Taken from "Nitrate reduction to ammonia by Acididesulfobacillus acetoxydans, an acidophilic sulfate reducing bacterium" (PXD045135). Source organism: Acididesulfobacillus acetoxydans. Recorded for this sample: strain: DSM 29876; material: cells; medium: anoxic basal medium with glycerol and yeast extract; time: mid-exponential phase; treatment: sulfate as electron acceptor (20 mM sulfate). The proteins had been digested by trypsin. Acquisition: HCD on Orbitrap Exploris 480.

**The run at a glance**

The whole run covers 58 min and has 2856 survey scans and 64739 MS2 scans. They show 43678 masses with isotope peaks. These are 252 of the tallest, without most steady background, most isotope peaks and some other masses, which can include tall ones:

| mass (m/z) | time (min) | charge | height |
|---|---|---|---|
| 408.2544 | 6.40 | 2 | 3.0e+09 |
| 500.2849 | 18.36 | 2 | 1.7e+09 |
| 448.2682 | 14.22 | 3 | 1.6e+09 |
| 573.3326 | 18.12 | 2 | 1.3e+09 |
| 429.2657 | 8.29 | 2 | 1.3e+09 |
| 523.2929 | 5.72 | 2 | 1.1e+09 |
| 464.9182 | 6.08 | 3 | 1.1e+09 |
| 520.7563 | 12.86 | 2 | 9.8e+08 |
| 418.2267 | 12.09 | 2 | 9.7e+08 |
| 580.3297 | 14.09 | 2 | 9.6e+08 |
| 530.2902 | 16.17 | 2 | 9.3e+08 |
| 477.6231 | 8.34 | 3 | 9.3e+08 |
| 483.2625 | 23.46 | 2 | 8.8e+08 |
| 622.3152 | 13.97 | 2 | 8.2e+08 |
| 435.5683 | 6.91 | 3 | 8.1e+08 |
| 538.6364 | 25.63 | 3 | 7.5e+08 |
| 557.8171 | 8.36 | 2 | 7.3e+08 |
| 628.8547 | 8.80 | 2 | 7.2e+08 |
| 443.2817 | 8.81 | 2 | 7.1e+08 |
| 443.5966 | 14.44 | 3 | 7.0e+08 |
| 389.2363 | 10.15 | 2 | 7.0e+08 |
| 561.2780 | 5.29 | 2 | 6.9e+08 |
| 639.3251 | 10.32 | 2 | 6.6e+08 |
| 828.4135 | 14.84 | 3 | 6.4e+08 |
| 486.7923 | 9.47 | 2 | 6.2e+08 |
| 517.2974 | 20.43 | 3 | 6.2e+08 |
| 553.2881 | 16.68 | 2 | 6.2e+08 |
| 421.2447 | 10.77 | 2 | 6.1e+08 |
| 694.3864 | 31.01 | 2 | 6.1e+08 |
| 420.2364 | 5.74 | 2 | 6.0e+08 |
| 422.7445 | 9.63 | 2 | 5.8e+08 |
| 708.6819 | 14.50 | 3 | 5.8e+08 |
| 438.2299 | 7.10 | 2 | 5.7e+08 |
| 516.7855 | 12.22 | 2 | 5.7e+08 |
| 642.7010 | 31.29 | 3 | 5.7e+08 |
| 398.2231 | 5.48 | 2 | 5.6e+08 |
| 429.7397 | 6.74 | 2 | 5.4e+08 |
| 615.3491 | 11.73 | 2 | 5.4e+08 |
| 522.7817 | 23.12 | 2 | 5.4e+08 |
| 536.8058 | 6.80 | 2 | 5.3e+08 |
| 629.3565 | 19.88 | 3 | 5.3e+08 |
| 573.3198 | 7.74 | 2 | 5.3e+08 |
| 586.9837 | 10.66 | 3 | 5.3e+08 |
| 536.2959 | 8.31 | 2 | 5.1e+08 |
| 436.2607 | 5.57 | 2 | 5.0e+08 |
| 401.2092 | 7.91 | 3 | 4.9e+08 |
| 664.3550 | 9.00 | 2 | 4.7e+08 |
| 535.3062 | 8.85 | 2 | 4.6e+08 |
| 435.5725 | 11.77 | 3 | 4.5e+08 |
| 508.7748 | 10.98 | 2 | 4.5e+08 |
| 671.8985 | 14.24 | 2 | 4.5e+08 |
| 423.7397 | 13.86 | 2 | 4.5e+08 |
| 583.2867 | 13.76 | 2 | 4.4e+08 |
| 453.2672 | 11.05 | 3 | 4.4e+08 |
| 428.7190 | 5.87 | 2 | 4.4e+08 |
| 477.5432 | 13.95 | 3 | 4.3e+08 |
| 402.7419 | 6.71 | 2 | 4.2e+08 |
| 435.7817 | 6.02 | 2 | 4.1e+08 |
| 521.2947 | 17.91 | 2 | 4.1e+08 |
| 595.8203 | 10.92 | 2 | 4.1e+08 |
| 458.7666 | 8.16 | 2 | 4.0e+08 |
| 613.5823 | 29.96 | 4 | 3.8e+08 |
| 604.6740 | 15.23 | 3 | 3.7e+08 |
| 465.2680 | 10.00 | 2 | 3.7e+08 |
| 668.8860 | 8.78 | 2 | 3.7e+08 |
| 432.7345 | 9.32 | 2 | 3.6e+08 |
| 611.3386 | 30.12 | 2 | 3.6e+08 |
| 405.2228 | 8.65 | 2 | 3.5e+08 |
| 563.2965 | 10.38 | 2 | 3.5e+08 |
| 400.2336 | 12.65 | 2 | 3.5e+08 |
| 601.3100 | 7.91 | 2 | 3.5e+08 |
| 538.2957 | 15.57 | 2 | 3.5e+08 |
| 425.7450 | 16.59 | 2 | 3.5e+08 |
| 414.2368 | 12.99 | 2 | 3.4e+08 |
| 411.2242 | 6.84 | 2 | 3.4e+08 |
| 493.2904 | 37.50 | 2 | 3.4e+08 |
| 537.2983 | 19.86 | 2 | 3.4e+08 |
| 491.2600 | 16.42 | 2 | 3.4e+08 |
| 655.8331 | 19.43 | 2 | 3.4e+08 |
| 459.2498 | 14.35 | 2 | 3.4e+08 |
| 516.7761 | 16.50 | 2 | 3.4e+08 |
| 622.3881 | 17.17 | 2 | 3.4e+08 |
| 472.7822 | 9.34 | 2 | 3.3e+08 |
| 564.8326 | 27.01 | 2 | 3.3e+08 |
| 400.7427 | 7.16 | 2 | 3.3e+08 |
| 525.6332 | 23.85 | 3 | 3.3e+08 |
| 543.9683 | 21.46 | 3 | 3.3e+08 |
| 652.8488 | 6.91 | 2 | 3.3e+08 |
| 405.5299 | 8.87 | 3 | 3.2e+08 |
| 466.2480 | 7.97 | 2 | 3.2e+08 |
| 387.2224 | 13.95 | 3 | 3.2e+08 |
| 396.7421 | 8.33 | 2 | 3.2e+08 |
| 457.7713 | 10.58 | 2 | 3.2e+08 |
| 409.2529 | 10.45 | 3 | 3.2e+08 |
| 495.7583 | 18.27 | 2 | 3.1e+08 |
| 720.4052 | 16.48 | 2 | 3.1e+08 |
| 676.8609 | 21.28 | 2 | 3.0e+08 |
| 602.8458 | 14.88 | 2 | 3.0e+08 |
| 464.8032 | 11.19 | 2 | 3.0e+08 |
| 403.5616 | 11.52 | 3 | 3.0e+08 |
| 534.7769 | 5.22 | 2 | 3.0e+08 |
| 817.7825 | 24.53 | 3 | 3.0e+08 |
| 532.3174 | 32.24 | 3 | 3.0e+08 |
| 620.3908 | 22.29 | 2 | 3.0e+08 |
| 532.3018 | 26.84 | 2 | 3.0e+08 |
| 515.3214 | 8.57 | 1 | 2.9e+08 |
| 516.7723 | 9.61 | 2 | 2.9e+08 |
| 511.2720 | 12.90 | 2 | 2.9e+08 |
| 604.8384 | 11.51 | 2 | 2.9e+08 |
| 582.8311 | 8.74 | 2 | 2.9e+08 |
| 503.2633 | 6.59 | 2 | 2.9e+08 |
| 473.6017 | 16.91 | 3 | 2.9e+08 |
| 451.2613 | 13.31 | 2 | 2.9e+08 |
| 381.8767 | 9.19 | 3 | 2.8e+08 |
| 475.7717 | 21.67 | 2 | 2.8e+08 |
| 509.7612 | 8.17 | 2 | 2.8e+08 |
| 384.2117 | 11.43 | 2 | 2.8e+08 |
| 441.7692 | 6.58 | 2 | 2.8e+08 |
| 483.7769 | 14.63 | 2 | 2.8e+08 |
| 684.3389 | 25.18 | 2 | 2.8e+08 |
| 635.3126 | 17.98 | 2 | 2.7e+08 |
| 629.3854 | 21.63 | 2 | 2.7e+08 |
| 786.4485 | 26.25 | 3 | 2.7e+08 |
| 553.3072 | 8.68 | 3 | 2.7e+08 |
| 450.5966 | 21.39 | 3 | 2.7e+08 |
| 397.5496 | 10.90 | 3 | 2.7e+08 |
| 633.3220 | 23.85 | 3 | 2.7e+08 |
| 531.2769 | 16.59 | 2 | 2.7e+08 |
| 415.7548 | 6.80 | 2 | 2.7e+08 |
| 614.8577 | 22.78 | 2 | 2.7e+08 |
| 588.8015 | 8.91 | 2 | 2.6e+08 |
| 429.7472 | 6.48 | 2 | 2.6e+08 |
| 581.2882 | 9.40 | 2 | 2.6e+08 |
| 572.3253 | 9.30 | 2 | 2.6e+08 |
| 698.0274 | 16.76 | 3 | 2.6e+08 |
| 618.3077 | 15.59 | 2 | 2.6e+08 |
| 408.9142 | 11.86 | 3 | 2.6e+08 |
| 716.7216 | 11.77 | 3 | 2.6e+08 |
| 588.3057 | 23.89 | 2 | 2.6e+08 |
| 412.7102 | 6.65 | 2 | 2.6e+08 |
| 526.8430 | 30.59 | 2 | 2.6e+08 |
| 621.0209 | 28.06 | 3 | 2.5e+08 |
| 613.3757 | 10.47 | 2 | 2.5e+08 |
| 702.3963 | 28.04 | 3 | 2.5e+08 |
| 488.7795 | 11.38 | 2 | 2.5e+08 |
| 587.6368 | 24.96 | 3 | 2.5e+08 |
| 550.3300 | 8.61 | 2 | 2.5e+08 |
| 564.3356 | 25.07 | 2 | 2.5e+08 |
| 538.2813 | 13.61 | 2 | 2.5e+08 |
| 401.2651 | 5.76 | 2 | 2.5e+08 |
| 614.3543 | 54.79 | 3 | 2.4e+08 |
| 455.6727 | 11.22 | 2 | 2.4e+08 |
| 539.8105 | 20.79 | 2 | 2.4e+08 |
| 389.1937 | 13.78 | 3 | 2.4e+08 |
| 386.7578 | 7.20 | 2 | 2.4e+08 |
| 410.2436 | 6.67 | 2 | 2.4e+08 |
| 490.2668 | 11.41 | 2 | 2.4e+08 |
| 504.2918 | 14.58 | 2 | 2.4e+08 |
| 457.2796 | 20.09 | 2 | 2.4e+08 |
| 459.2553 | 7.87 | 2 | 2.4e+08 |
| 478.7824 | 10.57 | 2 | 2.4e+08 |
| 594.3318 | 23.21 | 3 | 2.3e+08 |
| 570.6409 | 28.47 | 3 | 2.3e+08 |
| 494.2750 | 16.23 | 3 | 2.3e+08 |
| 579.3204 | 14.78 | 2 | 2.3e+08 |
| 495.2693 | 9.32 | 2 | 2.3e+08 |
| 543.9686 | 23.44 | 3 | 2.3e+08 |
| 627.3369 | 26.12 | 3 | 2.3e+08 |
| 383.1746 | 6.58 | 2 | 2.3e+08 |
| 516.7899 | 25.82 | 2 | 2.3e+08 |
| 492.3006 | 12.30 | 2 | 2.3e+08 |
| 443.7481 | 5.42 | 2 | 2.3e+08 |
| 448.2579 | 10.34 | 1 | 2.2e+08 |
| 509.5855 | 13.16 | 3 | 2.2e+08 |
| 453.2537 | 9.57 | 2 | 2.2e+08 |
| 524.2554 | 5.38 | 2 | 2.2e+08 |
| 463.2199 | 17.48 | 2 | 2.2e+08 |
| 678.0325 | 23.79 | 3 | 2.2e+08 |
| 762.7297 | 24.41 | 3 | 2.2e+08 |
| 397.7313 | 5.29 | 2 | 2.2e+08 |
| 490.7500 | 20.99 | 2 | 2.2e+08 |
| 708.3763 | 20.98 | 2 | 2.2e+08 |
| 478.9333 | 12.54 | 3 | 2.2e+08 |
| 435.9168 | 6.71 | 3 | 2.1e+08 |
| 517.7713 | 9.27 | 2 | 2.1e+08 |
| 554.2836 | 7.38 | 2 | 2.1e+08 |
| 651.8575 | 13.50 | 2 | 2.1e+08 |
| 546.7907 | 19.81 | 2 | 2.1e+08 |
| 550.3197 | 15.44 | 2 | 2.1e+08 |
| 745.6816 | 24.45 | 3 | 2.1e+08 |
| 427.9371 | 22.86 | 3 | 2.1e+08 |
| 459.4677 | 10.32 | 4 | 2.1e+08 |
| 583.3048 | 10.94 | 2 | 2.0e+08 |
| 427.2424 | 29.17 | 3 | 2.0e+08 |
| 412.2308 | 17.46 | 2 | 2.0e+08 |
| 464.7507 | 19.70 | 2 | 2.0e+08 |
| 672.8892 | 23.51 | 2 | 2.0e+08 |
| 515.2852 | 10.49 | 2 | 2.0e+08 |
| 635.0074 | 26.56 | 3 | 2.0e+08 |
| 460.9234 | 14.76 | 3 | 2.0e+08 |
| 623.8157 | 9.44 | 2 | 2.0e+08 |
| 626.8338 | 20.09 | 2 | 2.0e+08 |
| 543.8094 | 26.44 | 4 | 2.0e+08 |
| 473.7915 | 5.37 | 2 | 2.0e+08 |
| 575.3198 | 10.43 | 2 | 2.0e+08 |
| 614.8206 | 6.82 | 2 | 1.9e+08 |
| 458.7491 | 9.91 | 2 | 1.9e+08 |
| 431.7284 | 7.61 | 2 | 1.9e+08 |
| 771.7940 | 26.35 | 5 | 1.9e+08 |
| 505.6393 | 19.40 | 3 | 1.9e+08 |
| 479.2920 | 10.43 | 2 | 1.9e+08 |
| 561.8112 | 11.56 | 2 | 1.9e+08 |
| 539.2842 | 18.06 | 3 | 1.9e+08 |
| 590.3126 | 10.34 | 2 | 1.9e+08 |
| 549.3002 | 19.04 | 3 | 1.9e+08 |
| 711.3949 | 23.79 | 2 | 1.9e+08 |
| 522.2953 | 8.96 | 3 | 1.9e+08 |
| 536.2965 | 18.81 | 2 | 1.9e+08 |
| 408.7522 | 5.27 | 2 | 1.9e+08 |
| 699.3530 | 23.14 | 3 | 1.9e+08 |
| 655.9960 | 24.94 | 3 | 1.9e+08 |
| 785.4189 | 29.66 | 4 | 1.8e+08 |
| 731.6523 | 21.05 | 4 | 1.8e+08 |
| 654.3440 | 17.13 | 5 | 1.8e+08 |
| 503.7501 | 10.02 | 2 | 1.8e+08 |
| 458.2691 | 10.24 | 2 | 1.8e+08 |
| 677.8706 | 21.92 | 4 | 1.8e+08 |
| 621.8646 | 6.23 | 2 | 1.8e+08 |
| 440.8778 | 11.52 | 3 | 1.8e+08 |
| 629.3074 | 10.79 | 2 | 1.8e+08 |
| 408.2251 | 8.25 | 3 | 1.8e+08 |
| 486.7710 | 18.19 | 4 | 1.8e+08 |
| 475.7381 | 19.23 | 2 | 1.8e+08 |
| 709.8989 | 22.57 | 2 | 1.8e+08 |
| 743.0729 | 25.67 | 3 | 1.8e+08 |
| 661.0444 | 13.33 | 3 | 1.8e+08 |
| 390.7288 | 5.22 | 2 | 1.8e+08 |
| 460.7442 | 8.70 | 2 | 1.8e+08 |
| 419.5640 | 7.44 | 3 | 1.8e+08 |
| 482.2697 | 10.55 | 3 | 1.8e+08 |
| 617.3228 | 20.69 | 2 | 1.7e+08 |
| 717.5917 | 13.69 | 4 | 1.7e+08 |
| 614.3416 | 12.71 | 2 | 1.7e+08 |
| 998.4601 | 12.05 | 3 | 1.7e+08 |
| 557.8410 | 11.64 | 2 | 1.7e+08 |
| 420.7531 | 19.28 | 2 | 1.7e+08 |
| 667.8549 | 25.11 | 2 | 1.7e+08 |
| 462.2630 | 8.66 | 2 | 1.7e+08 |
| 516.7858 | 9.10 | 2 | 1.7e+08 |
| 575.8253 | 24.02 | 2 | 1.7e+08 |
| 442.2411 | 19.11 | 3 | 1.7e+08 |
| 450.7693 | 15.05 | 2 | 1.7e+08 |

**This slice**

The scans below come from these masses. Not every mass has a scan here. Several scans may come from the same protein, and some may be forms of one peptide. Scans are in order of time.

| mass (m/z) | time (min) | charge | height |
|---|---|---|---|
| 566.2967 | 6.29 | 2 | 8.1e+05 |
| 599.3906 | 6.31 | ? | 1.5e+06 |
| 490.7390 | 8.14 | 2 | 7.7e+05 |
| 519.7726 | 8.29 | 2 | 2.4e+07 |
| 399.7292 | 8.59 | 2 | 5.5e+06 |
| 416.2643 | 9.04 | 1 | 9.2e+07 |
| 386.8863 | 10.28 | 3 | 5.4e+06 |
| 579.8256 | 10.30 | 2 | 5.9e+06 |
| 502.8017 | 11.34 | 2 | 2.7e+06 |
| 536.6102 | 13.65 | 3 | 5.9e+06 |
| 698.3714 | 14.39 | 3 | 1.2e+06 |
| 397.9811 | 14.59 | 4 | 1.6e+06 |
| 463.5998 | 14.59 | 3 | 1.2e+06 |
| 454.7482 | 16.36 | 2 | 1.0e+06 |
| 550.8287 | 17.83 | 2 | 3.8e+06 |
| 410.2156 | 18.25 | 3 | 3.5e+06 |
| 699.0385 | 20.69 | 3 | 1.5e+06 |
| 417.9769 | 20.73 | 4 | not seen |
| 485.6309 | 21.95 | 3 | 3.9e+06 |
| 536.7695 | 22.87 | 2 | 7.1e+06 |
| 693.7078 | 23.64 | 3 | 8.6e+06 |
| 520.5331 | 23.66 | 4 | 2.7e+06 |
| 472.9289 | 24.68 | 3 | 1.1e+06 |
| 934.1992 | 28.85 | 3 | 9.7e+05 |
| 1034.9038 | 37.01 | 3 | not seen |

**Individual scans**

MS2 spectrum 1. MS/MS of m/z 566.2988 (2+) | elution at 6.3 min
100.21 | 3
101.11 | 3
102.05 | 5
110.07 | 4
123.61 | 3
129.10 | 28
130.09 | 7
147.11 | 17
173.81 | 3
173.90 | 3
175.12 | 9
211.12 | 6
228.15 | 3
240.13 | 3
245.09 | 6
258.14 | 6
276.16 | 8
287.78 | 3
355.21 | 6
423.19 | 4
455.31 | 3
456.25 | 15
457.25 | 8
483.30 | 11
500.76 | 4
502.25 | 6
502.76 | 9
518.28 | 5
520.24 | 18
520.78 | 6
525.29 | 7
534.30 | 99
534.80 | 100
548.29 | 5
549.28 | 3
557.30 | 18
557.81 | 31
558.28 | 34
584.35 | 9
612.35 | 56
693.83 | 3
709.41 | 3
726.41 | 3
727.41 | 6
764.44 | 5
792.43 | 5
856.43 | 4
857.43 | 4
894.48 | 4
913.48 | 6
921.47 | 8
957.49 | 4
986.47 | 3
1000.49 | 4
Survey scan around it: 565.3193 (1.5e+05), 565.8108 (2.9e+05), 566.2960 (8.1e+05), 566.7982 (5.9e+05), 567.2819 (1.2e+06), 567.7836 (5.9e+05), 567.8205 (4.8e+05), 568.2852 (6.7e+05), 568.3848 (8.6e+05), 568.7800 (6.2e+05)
ID: ARAAIEPM[+15.9949]EK (very strong)
Matched peaks:
ion	m/z
y1	147.11
y2	276.16
y3	423.19
y4	520.24
b2	228.15
b5	483.30
b6	612.35
b7	709.41
b7 2+	355.21
b8	856.43
y1-H2O	129.10
y1-NH3	130.09
y2-H2O	258.14
y4-CH4SO	456.25
b2-NH3	211.12
b8-CH4SO	792.43
a5	455.31
precursor-CH4SO 2+	534.30
Imm-K	101.11
Imm-E	102.05
precursor-CH4SO 2+ iso1	534.80

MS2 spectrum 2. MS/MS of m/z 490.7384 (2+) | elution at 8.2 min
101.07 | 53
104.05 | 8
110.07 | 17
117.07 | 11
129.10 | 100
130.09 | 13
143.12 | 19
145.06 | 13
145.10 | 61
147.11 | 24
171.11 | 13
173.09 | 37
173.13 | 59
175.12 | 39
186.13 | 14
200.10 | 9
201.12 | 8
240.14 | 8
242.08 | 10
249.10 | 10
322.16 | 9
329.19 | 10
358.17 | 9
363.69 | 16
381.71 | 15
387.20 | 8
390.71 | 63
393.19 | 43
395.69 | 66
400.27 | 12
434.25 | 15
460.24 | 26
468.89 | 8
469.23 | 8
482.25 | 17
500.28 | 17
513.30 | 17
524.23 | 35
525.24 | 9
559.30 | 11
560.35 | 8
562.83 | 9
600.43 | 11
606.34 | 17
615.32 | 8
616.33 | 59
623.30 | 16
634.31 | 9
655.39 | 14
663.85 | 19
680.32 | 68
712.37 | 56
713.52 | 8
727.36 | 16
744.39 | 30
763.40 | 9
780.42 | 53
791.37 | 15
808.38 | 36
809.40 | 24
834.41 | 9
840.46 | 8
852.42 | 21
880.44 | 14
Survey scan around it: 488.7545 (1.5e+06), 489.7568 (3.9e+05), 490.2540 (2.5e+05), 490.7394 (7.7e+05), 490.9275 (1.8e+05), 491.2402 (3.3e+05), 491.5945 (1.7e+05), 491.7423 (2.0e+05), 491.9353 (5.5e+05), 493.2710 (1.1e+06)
ID: TAQGVMAM[+15.9949]R (very strong)
Matched peaks:
ion	m/z
y1	175.12
y2	322.16
y3	393.19
y4	524.23
y5	623.30
y6	680.32
y7	808.38
b2	173.09
b4	358.17
y3-CH4SO	329.19
y4-CH4SO	460.24
y5-CH4SO	559.30
y6-CH4SO	616.33
y7-CH4SO	744.39
y7-NH3	791.37
a2	145.10
Imm-Q	101.07
Imm-M	104.05

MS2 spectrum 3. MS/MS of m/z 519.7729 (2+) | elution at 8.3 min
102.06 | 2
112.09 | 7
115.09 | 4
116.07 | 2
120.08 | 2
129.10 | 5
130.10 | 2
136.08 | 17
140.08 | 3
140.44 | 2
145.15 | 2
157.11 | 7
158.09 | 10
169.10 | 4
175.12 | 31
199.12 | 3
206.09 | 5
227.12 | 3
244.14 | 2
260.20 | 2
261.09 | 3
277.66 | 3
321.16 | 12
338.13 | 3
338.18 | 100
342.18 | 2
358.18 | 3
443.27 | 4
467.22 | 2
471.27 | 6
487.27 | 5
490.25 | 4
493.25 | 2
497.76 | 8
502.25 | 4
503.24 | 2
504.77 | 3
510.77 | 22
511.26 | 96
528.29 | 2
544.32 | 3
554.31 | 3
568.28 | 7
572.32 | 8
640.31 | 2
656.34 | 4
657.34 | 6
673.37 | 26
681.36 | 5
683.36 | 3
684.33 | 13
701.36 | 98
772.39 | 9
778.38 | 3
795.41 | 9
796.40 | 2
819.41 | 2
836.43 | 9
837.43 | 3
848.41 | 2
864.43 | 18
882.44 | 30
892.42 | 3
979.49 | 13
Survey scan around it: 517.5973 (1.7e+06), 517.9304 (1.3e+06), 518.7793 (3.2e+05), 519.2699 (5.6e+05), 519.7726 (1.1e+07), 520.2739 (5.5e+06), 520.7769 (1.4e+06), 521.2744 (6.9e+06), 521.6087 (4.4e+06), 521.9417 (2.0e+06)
ID: RSNLTEYR (very strong)
Matched peaks:
ion	m/z
y1	175.12
y2	338.18
y3	467.22
y4	568.28
y5	681.36
y6	795.41
y7	882.44
b2	244.14
b3	358.18
b4	471.27
b5	572.32
b6	701.36
b7	864.43
y1-H2O	157.11
y1-NH3	158.09
y2-NH3	321.16
y6-NH3	778.38
b2-NH3	227.12
b5-H2O	554.31
b5-H2O 2+	277.66
b6-H2O	683.36
b6-NH3	684.33
b6-H2O 2+	342.18
a4	443.27
a5	544.32
a6	673.37
a7	836.43
precursor-H2O 2+	510.77
precursor-NH3 2+	511.26
Imm-E	102.06
Imm-R-NH3	112.09
Imm-Y	136.08

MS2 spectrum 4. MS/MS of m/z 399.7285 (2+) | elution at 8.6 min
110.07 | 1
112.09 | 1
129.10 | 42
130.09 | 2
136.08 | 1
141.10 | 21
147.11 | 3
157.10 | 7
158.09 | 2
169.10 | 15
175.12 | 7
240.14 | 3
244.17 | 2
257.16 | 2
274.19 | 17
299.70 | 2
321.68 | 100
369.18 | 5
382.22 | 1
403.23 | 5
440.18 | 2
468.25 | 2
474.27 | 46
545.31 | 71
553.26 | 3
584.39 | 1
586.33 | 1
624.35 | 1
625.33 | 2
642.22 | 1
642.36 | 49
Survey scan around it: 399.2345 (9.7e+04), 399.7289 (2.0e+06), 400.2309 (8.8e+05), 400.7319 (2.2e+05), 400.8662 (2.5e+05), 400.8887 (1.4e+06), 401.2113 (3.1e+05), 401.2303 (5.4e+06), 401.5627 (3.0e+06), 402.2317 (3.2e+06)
ID: GVPAAEVR (very strong)
Matched peaks:
ion	m/z
y1	175.12
y2	274.19
y3	403.23
y4	474.27
y5	545.31
y6	642.36
y6 2+	321.68
b2	157.10
y1-NH3	158.09
y2-NH3	257.16
y6-H2O	624.35
y6-NH3	625.33
a2	129.10
PA-CO internal	141.10
PA internal	169.10
PAA internal	240.14
PAAE internal	369.18
PAAEV internal	468.25
Imm-R-NH3	112.09

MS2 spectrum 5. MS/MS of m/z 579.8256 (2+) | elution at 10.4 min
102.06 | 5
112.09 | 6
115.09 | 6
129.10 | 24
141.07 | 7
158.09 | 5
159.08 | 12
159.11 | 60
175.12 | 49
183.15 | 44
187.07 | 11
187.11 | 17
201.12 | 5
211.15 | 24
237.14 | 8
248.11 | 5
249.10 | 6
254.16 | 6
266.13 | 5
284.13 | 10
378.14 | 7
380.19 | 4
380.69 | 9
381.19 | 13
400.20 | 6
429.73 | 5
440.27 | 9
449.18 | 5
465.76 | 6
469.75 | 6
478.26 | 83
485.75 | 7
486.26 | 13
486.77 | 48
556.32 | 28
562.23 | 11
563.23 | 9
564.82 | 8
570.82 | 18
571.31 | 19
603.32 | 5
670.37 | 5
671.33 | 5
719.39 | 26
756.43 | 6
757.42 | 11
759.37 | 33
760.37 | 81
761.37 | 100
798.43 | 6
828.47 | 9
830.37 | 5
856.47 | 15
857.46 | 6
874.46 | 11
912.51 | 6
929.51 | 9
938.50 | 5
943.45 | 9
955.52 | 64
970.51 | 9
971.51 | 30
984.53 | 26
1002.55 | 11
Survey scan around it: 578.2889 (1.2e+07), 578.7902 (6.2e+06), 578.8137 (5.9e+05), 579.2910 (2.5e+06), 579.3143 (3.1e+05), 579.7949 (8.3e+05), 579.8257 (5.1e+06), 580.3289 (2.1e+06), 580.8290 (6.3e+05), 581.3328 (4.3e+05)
ID: SVPRYPGVQR (very strong)
Matched peaks:
ion	m/z
y1	175.12
y5	556.32
y6	719.39
y8 2+	486.77
b2	187.11
b8	856.47
b9	984.53
y1-NH3	158.09
y7-NH3 2+	429.73
y8-NH3	955.52
y8-NH3 2+	478.26
a2	159.11
precursor-H2O 2+	570.82
precursor-NH3 2+	571.31
PR internal	254.16
PRYPGV internal	670.37
Imm-R-NH3	112.09

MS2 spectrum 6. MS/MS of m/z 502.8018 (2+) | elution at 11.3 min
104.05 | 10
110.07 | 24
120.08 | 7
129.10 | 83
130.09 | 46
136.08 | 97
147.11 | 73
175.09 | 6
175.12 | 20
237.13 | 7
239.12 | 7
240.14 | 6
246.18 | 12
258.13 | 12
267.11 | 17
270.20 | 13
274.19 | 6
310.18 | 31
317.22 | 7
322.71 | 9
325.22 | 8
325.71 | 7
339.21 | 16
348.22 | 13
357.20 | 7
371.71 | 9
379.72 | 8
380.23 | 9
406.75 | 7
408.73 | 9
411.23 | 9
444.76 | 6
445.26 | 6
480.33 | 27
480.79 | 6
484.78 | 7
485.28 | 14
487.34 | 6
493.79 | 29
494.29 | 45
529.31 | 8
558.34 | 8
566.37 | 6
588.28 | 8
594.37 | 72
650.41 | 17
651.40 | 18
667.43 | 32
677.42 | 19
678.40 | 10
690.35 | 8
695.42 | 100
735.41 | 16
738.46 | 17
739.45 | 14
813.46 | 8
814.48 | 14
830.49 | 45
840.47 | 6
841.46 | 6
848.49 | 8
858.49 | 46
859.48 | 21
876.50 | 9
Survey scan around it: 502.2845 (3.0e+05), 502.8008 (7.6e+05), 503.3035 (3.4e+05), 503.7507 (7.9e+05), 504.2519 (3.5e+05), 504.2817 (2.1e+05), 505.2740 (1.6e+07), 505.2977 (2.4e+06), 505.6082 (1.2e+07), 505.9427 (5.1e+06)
ID: RLPLNTYK (very strong)
Matched peaks:
ion	m/z
y1	147.11
y2	310.18
y3	411.23
y6	735.41
y7	848.49
b2	270.20
b4	480.33
b5	594.37
b6	695.42
b6 2+	348.22
b7	858.49
y1-H2O	129.10
y1-NH3	130.09
y7-H2O	830.49
b6-H2O	677.42
b6-NH3	678.40
b6-H2O 2+	339.21
b7-H2O	840.47
b7-NH3	841.46
a6	667.43
precursor-H2O 2+	493.79
precursor-NH3 2+	494.29
Imm-Y	136.08

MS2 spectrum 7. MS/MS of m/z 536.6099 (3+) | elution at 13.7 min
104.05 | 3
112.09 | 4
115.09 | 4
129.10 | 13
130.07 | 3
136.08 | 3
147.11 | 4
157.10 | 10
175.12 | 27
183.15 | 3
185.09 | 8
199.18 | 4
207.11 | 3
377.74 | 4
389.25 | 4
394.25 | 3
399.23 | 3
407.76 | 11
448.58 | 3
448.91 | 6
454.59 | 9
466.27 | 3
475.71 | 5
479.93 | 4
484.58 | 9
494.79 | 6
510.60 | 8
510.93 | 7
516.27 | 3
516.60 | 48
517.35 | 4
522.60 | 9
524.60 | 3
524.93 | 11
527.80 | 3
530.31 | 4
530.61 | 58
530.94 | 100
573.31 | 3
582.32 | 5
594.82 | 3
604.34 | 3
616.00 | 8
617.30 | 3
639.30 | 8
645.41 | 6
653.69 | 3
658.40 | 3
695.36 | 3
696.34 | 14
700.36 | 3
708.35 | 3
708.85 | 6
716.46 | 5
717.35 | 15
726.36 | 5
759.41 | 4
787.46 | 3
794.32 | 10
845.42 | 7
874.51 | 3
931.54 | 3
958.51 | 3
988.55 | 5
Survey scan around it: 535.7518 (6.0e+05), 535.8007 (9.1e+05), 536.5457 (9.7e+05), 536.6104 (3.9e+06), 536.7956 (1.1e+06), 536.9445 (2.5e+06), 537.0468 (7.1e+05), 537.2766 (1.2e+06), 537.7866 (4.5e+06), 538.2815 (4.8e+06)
ID: MDREFDRVVERR (strong)
Matched peaks:
ion	m/z
y1	175.12
y5	658.40
y6 2+	407.76
y10 3+	454.59
b6	794.32
b7 2+	475.71
b10 2+	639.30
b11 2+	717.35
y9-NH3 2+	594.82
b11-H2O 2+	708.35
precursor-H2O 3+	530.61
precursor-NH3 3+	530.94
Imm-M	104.05
Imm-R-NH3	112.09
Likely interfering peptide: SPLTGGIKESNAGGSAAQKLTR (4+, m/z 536.54): b2 185.09, y3 389.25, y4 517.35, y5 645.41, y9 931.54, y10 988.55

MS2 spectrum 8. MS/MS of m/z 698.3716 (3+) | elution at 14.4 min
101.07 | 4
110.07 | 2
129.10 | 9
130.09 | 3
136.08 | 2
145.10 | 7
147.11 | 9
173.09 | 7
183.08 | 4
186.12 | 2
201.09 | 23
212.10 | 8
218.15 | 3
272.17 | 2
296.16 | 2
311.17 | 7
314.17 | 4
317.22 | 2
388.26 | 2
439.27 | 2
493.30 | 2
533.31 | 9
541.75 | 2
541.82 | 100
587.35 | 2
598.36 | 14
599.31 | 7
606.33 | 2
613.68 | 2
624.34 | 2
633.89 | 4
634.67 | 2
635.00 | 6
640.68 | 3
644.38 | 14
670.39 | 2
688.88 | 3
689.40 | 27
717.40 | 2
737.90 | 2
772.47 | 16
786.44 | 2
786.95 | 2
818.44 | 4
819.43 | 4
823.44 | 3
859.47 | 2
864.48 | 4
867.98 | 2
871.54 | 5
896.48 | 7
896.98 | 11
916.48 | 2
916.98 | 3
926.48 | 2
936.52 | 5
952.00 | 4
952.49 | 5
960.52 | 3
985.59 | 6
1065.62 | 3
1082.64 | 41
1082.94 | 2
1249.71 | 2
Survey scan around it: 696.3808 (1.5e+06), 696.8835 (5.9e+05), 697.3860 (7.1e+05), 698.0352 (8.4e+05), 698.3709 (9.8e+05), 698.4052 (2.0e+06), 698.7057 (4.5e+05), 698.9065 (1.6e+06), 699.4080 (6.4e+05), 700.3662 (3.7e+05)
ID: TAQGVMAM[+15.9949]RTDEGKVVAIAK with an M+1 precursor (moderate) / TAQGVM[+15.9949]AMRTDEGKVVAIAK with an M+1 precursor (very weak)
Same sequence; the site is what is uncertain.
Matched peaks for the leading candidate:
ion	m/z
y1	147.11
y2	218.15
y13 2+	717.40
y15 2+	818.44
y16 2+	867.98
y17 2+	896.48
y18 2+	960.52
y18 3+	640.68
b2	173.09
y1-H2O	129.10
y1-NH3	130.09
y15-CH4SO 2+	786.44
y16-NH3 2+	859.47
y17-CH4SO 2+	864.48
y18-NH3 2+	952.00
a2	145.10
Imm-Q	101.07
y15-CH4SO 2+ iso1	786.95
y17 2+ iso1	896.98
y18-NH3 2+ iso1	952.49

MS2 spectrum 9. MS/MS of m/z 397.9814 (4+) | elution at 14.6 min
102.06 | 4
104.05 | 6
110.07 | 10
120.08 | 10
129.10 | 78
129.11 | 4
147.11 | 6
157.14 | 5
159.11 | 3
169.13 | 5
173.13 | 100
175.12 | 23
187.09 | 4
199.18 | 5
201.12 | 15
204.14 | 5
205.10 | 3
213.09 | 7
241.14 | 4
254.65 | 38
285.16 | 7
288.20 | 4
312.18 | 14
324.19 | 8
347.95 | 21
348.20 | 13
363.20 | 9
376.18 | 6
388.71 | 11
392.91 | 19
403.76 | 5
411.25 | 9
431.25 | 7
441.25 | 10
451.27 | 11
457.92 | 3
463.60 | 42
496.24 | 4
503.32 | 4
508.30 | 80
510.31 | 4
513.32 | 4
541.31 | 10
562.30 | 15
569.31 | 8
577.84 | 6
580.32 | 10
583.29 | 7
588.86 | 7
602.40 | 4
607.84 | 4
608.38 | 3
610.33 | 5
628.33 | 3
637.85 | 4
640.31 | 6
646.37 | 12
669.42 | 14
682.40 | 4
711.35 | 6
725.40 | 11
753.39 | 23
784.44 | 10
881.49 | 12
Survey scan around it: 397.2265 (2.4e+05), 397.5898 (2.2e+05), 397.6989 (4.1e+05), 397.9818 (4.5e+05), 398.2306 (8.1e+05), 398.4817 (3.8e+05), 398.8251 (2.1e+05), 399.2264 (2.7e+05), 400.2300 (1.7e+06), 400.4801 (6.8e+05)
ID: SLPDVRDGLKPVHR (very strong)
Matched peaks:
ion	m/z
y1	175.12
y2	312.18
y3	411.25
y4	508.30
y4 2+	254.65
y7 2+	403.76
y10 2+	588.86
y10 3+	392.91
y11 2+	646.37
y11 3+	431.25
y12 3+	463.60
y12 4+	347.95
b2	201.12
y11-NH3 2+	637.85
a2	173.13
PD internal	213.09
PDVRD internal	583.29
Imm-H	110.07
Imm-R	129.11
y12 4+ iso1	348.20

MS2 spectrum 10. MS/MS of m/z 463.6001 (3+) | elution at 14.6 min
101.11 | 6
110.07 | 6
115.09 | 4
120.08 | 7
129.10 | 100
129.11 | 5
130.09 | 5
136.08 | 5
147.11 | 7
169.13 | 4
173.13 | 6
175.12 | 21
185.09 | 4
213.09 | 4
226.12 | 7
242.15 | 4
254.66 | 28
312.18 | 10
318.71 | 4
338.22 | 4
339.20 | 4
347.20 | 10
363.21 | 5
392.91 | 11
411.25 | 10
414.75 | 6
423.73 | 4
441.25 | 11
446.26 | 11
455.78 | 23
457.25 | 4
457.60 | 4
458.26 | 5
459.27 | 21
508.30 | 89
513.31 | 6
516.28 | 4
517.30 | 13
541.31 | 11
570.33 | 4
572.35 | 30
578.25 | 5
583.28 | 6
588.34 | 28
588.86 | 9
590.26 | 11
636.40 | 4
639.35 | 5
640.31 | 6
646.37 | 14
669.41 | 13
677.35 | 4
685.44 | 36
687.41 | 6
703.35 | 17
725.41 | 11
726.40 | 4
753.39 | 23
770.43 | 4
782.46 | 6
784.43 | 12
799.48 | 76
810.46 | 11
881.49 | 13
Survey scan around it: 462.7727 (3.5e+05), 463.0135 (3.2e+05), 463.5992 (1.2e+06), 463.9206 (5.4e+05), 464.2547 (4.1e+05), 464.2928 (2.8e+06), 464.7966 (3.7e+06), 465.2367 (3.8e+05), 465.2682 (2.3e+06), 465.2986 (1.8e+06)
Relative to scan 9, the neutral mass is about 200.12 Da lighter. The two peak together, so the shorter may have broken off the longer in the ion source. The peaks in common include that scan's y1, y2, y3, y4, y4 2+, y10 2+, y10 3+ and y11 2+.
ID: PDVRDGLKPVHR (very strong)
Matched peaks:
ion	m/z
y1	175.12
y2	312.18
y3	411.25
y4	508.30
y4 2+	254.66
y5	636.40
y5 2+	318.71
y10 2+	588.86
y10 3+	392.91
y11 2+	646.37
b2	213.09
b5	583.28
b6	640.31
b7	753.39
b8	881.49
b8 2+	441.25
b4-NH3 2+	226.12
a2	185.09
precursor-H2O 3+	457.60
Imm-K	101.11
Imm-H	110.07
Imm-R	129.11

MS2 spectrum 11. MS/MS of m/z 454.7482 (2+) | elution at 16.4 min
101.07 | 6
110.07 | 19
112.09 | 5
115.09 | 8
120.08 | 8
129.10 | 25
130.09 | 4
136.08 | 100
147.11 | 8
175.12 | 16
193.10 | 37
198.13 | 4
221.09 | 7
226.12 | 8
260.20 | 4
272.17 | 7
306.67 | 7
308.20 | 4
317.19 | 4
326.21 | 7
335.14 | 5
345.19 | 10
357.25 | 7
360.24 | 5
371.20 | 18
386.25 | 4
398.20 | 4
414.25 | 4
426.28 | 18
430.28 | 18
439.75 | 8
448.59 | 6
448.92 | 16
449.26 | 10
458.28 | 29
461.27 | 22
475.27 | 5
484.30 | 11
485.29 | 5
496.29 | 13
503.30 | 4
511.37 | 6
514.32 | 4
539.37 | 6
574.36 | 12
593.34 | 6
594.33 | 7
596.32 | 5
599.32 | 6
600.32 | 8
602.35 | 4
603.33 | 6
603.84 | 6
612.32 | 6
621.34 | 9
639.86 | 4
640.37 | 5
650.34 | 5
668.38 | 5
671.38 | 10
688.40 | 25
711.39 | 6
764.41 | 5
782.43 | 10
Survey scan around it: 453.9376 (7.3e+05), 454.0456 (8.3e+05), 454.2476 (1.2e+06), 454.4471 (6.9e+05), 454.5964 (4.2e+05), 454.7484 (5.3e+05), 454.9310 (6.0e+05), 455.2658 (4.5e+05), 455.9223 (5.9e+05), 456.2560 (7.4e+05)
ID: GYNLGGSLK (very strong)
Matched peaks:
ion	m/z
y1	147.11
y2	260.20
y5	461.27
y6	574.36
y7	688.40
b2	221.09
b3	335.14
y1-H2O	129.10
y1-NH3	130.09
y7-NH3	671.38
a2	193.10
Imm-Y	136.08
Likely interfering peptide: RSTIYPQMVGHTIAVHDGRK (5+, m/z 454.05): b3 345.19, y3 360.24, b4 458.28, y4 475.27, y5 612.32, b5 621.34, y6 711.39, y7 782.43

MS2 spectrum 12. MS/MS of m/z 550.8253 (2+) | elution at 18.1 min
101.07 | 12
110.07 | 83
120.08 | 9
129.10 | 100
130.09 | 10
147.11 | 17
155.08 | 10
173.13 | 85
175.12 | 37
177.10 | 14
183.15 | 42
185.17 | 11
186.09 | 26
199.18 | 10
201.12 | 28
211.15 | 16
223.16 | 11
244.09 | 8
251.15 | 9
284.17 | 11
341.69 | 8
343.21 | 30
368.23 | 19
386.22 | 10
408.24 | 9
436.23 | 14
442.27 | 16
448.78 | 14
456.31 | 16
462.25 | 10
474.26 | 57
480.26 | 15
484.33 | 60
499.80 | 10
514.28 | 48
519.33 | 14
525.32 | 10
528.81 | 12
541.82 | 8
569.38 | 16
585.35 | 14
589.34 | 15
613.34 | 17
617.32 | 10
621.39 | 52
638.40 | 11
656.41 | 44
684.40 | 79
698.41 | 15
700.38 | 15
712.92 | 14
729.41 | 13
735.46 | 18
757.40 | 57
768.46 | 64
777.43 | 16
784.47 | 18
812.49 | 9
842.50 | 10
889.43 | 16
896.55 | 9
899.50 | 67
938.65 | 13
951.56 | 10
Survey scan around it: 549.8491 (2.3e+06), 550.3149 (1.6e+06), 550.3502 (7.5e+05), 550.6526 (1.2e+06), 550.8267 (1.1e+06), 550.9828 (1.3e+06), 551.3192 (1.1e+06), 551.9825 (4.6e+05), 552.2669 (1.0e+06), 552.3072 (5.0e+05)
ID: GFKFHPLVR (very strong)
Matched peaks:
ion	m/z
y1	175.12
y4	484.33
y5	621.39
y6	768.46
y7	896.55
y7 2+	448.78
b4	480.26
b5	617.32
b4-H2O	462.25
a2	177.10
precursor-H2O 2+	541.82
Imm-H	110.07
Imm-F	120.08
Likely interfering peptide: ANLHILDHPLIQHK (3+, m/z 550.32): y1 147.11, b2 186.09, y2 284.17, b4 436.23, y4 525.32, y5 638.40, y6 735.46, b7 777.43

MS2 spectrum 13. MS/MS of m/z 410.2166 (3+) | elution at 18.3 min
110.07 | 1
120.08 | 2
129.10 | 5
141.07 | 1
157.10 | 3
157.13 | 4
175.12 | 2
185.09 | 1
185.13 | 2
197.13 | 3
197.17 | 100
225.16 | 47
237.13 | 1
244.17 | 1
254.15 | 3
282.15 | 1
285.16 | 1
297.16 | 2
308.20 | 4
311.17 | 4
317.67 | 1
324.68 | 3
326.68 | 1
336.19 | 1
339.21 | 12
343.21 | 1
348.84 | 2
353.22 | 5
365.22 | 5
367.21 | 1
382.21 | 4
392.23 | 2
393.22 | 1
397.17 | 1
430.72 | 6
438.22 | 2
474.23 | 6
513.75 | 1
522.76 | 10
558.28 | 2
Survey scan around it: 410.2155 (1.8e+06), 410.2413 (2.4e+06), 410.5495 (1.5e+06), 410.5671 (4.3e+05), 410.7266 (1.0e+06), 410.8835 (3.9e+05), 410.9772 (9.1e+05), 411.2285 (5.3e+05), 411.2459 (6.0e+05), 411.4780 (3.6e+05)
ID: IAPSPDWMRR (strong)
Matched peaks:
ion	m/z
y1	175.12
y4 2+	324.68
y6 2+	430.72
y7 2+	474.23
y8 2+	522.76
y8 3+	348.84
y9 2+	558.28
b2	185.13
y8-H2O 2+	513.75
a2	157.13

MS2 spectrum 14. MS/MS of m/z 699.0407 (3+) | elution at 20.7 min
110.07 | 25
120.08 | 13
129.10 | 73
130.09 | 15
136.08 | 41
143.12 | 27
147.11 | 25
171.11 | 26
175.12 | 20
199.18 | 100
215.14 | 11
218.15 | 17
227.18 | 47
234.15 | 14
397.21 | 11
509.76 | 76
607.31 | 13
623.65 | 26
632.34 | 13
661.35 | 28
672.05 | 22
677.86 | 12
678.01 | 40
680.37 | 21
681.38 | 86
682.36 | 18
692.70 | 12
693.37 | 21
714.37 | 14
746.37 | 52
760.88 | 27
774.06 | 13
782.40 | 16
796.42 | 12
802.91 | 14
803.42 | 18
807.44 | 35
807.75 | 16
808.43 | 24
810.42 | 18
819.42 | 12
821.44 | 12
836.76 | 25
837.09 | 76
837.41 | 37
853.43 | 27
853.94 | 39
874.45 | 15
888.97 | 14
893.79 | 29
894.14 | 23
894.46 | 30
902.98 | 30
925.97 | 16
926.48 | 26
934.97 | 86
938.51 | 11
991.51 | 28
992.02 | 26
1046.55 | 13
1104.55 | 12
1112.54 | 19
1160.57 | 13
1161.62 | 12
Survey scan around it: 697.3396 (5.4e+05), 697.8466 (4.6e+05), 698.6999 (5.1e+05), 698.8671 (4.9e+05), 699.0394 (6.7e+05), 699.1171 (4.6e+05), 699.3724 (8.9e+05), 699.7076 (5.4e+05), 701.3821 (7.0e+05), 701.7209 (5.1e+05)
ID: ILYTLHELGM[+15.9949]TPNKAYSK (very strong)
Matched peaks:
ion	m/z
y1	147.11
y2	234.15
y3	397.21
y7	807.44
y10	1112.54
y13 2+	746.37
y14 2+	802.91
y15 2+	853.43
y16 2+	934.97
y16 3+	623.65
y17 2+	991.51
y17 3+	661.35
b2	227.18
b12 2+	693.37
y1-H2O	129.10
y1-NH3	130.09
y13-CH4SO 2+	714.37
y16-CH4SO 2+	902.98
y16-H2O 2+	925.97
a2	199.18
Imm-H	110.07
Imm-Y	136.08
y15 2+ iso1	853.94
y16-H2O 2+ iso1	926.48

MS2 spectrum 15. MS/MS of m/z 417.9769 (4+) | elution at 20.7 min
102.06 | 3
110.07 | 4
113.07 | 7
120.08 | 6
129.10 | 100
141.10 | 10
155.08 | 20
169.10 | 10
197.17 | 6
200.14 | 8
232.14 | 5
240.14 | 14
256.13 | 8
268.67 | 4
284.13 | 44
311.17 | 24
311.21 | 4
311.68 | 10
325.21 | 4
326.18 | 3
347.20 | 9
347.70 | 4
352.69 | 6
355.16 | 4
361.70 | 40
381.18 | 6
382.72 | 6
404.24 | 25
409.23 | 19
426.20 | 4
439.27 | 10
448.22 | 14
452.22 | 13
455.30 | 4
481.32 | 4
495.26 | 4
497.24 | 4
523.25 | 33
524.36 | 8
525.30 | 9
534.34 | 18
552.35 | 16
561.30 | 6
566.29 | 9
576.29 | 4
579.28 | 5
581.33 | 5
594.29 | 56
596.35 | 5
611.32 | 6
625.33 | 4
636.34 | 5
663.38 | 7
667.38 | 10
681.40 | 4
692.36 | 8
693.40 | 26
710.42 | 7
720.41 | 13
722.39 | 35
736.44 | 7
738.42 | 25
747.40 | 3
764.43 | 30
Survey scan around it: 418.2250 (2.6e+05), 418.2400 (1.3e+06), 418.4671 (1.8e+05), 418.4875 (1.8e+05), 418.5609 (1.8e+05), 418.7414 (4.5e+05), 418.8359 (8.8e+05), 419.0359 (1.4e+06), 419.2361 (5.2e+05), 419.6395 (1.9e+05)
ID: unidentified

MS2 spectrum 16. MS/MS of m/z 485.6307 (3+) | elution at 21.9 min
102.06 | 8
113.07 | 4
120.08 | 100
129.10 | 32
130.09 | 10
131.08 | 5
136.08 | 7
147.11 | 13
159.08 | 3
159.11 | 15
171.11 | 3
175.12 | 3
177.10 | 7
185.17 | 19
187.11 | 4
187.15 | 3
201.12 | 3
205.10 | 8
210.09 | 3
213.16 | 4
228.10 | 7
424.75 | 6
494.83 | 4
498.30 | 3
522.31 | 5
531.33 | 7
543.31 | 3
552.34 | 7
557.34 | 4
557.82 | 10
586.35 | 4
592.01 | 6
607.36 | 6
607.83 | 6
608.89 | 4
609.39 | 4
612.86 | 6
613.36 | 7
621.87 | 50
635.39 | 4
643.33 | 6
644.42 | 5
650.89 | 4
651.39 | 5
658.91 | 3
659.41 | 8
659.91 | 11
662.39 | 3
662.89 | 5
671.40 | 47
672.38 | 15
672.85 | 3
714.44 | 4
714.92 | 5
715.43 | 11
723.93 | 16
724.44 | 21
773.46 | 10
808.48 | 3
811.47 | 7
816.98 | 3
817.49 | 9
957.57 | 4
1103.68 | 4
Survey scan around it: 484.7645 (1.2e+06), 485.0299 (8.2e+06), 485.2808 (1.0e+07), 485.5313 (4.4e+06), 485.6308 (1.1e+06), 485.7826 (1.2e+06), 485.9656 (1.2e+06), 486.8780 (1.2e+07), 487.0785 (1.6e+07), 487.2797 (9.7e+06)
ID: LVERIAELVREK (very strong)
Matched peaks:
ion	m/z
y1	147.11
y4	531.33
y5	644.42
y6	773.46
y8	957.57
y9 2+	557.34
y10 2+	621.87
y11 2+	671.40
b2	213.16
b4	498.30
b7	811.47
y1-H2O	129.10
y1-NH3	130.09
y10-H2O 2+	612.86
y10-NH3 2+	613.36
y11-H2O 2+	662.39
y11-NH3 2+	662.89
a2	185.17
Imm-E	102.06

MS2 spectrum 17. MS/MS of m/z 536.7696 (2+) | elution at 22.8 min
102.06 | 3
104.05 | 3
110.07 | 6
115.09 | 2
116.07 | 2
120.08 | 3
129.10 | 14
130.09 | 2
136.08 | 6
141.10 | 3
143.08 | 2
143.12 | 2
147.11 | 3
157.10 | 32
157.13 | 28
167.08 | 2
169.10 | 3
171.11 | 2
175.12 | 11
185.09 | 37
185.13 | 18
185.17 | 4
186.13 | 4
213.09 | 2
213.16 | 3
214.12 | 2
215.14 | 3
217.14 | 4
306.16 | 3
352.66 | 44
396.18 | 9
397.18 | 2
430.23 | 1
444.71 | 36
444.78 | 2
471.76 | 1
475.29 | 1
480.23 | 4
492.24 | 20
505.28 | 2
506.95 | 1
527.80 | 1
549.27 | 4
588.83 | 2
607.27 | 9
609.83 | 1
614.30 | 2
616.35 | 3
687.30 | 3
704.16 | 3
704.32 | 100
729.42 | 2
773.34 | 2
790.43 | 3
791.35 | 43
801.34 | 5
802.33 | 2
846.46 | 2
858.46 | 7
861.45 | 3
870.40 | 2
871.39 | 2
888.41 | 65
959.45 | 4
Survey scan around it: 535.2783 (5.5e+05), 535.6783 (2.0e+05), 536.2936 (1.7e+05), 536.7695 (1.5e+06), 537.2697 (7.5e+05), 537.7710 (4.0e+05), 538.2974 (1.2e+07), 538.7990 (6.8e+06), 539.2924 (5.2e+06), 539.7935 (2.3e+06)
Against scan 13, this peptide measures about 156.10 Da lighter. Shared peaks include that scan's b2 and y1. Shifted by that mass, divided by the ion's charge: scan 13's y6 2+ to 352.66 (y5 2+ here), y7 2+ to 396.18 (y6 2+ here), y8 2+ to 444.71 (y7 2+ here), y9 2+ to 480.23 (y8 2+ here).
ID: IAPSPDWMR (very strong)
Matched peaks:
ion	m/z
y1	175.12
y2	306.16
y3	492.24
y4	607.27
y5	704.32
y5 2+	352.66
y6	791.35
y6 2+	396.18
y7	888.41
y7 2+	444.71
y8	959.45
y8 2+	480.23
b2	185.13
y5-NH3	687.30
y6-H2O	773.34
y7-H2O	870.40
y7-NH3	871.39
a2	157.13
AP-CO internal	141.10
PS-CO internal	157.10
PS-H2O internal	167.08
AP internal	169.10
PS internal	185.09
PD internal	213.09
Imm-M	104.05

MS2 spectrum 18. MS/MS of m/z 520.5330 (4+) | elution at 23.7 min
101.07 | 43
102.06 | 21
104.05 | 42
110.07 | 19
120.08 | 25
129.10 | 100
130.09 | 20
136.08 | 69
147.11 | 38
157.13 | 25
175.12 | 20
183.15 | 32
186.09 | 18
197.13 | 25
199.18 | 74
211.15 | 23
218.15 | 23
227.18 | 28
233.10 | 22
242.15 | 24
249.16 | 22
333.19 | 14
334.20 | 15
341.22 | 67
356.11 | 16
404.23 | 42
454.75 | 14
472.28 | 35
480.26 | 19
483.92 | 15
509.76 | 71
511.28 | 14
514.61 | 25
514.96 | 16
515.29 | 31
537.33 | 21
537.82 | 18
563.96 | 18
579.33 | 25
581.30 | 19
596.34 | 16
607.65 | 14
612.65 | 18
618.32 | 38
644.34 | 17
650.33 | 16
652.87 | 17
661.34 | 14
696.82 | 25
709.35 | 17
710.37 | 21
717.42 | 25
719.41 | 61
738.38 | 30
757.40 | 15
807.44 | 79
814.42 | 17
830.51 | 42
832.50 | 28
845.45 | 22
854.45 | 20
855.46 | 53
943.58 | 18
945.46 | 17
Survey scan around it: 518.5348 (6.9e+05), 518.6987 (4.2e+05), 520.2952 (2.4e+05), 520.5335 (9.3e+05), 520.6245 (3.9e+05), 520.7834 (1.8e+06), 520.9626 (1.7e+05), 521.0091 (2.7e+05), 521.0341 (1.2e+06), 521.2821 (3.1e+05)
Compared with scan 14, this peptide measures about 16.00 Da lighter. Shared peaks include that scan's b2, y1 and y7. Moved by the same mass, divided by the ion's charge: that scan's y13 2+ to 738.38, y15 2+ to 845.45, y16 3+ to 618.32.
ID: ILYTLHELGMTPNKAYSK (strong)
Matched peaks:
ion	m/z
y1	147.11
y5	596.34
y6	710.37
y7	807.44
y7 2+	404.23
y8 2+	454.75
y13 2+	738.38
y15 2+	845.45
y15 3+	563.96
y16 3+	618.32
b2	227.18
y1-H2O	129.10
y1-NH3	130.09
y5-NH3	579.33
y12-NH3 2+	661.34
a2	199.18
Imm-E	102.06
Imm-M	104.05
Imm-H	110.07
Imm-Y	136.08

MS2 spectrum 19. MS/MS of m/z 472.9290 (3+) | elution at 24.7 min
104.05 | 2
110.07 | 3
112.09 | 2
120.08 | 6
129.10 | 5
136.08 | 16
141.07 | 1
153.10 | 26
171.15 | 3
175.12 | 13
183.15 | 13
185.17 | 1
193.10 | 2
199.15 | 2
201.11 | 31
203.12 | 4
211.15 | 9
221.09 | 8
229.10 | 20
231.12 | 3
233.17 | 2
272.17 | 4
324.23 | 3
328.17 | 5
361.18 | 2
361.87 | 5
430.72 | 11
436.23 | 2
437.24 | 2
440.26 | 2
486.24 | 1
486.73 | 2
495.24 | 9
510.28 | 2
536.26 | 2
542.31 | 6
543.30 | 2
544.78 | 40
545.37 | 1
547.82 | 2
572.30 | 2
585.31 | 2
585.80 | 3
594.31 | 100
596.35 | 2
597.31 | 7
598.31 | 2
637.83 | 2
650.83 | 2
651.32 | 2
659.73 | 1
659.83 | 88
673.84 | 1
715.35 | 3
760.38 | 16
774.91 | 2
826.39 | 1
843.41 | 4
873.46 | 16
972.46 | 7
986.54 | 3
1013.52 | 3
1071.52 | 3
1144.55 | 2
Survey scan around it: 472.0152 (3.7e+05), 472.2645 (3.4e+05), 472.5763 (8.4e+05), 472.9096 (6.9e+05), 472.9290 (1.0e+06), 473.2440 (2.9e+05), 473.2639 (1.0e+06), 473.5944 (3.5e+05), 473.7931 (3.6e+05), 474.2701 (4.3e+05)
ID: YGLPIIYSTHPR (very strong)
Matched peaks:
ion	m/z
y1	175.12
y2	272.17
y4	510.28
y5	597.31
y6	760.38
y7	873.46
y7 2+	437.24
y8	986.54
y9 2+	542.31
y9 3+	361.87
b2	221.09
a2	193.10
Imm-H	110.07
Imm-R-NH3	112.09
Imm-Y	136.08

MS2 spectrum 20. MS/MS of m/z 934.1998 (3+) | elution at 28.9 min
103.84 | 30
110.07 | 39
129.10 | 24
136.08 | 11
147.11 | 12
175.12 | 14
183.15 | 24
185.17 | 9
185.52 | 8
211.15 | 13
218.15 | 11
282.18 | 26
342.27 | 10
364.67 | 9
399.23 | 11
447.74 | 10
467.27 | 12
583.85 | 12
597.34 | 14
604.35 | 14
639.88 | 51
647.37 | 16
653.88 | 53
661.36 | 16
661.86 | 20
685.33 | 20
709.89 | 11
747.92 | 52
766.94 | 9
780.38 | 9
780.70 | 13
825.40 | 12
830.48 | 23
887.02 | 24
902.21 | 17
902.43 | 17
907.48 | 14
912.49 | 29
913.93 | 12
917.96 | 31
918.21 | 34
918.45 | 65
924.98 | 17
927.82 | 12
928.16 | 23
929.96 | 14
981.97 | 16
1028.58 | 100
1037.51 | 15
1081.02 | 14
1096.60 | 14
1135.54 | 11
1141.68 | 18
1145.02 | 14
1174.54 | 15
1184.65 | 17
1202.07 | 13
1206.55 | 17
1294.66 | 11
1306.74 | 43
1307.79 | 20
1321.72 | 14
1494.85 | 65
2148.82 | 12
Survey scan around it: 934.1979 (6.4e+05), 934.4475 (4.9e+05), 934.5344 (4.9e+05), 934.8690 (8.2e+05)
ID: NLREGDKVPLALPGAQLPNGLTIQASK (strong)
Matched peaks:
ion	m/z
y1	147.11
y6	647.37
y10	1028.58
y11	1141.68
y15	1494.85
y15 2+	747.92
b6	685.33
b8	912.49
b11 2+	597.34
b12	1306.74
b12 2+	653.88
b16 2+	830.48
b17 2+	887.02
b23 2+	1184.65
y1-H2O	129.10
y13-H2O 2+	661.86
b8-H2O 2+	447.74
PLA internal	282.18

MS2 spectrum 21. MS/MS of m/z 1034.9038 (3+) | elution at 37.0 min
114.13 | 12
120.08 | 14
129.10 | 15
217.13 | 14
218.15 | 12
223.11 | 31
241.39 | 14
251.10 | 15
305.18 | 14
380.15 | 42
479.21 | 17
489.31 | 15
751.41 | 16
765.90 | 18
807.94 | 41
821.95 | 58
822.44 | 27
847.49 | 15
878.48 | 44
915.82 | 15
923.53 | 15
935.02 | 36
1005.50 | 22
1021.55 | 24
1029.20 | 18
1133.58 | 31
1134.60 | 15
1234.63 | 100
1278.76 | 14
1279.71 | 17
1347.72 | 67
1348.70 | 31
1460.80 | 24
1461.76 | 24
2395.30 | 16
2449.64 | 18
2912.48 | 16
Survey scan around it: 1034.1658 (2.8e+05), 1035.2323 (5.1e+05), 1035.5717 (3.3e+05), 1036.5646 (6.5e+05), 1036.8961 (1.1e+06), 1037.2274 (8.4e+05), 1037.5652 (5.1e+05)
ID: SYEVLQREKPDALLILGDTNSALSAISAK (strong)
Matched peaks:
ion	m/z
y2	218.15
y3	305.18
y9	847.49
y13	1234.63
y14	1347.72
y15	1460.80
b2	251.10
b3	380.15
b4	479.21
b8	1005.50
b9	1133.58
b14 2+	821.95
b15 2+	878.48
b16 2+	935.02
y1-H2O	129.10
a2	223.11

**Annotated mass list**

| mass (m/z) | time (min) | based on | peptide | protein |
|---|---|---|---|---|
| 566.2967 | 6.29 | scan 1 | ARAAIEPM[+15.9949]EK | gyrA |
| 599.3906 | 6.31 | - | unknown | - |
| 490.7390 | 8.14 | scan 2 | TAQGVMAM[+15.9949]R | gyrA |
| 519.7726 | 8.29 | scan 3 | RSNLTEYR | gyrA |
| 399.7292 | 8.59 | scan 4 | GVPAAEVR | pheT |
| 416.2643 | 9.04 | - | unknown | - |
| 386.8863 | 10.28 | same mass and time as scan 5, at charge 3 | SVPRYPGVQR | pheT |
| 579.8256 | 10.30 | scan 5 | SVPRYPGVQR | pheT |
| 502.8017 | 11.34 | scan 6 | RLPLNTYK | gyrA |
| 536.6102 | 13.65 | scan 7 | MDREFDRVVERR | cysteine-S-conjugate beta-lyase (A0A8S0WG61) |
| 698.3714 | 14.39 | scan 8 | TAQGVMAM[+15.9949]RTDEGKVVAIAK with an M+1 precursor (site uncertain) | gyrA |
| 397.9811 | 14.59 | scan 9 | SLPDVRDGLKPVHR | gyrA |
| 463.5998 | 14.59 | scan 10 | PDVRDGLKPVHR | gyrA |
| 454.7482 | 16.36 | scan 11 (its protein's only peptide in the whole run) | GYNLGGSLK | Benzoate membrane transport protein (A0A8S0XB89) (rests on one peptide) |
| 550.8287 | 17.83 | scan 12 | GFKFHPLVR | UDP-N-acetylglucosamine 2-epimerase (A0A8S0X1H9) |
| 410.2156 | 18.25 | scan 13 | IAPSPDWMRR | pheT |
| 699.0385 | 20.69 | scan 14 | ILYTLHELGM[+15.9949]TPNKAYSK | gyrA |
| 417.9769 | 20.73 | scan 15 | unknown | - |
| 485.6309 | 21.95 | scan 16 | LVERIAELVREK | gyrA |
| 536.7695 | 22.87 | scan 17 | IAPSPDWMR | pheT |
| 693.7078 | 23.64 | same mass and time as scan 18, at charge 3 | ILYTLHELGMTPNKAYSK | gyrA |
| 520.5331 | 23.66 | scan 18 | ILYTLHELGMTPNKAYSK | gyrA |
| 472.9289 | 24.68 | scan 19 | YGLPIIYSTHPR | UDP-N-acetylglucosamine 2-epimerase (A0A8S0X1H9) |
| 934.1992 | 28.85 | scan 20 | NLREGDKVPLALPGAQLPNGLTIQASK | pheT |
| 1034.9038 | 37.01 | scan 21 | SYEVLQREKPDALLILGDTNSALSAISAK | UDP-N-acetylglucosamine 2-epimerase (A0A8S0X1H9) |

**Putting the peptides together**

- Scans 1, 2, 3, 6, 8, 9, 10, 14, 16 and 18: 9 peptides of DNA gyrase subunit A (gyrA, A0A8S0Y1R4). These scans cover residues 35-48, 50-67, 246-255, 275-286, 519-526, 723-730 and 786-805 of its 831 residues.
- Scans 4, 5, 13, 17 and 20: 5 peptides of Phenylalanine--tRNA ligase beta subunit (pheT, A0A8S0WEA0). These scans cover residues 82-108, 235-244, 707-716 and 725-732 of its 804 residues.
- Scans 12, 19 and 21: 3 peptides of UDP-N-acetylglucosamine 2-epimerase (DEACI_2087, A0A8S0X1H9). These scans cover residues 80-108, 230-241 and 250-258 of its 375 residues.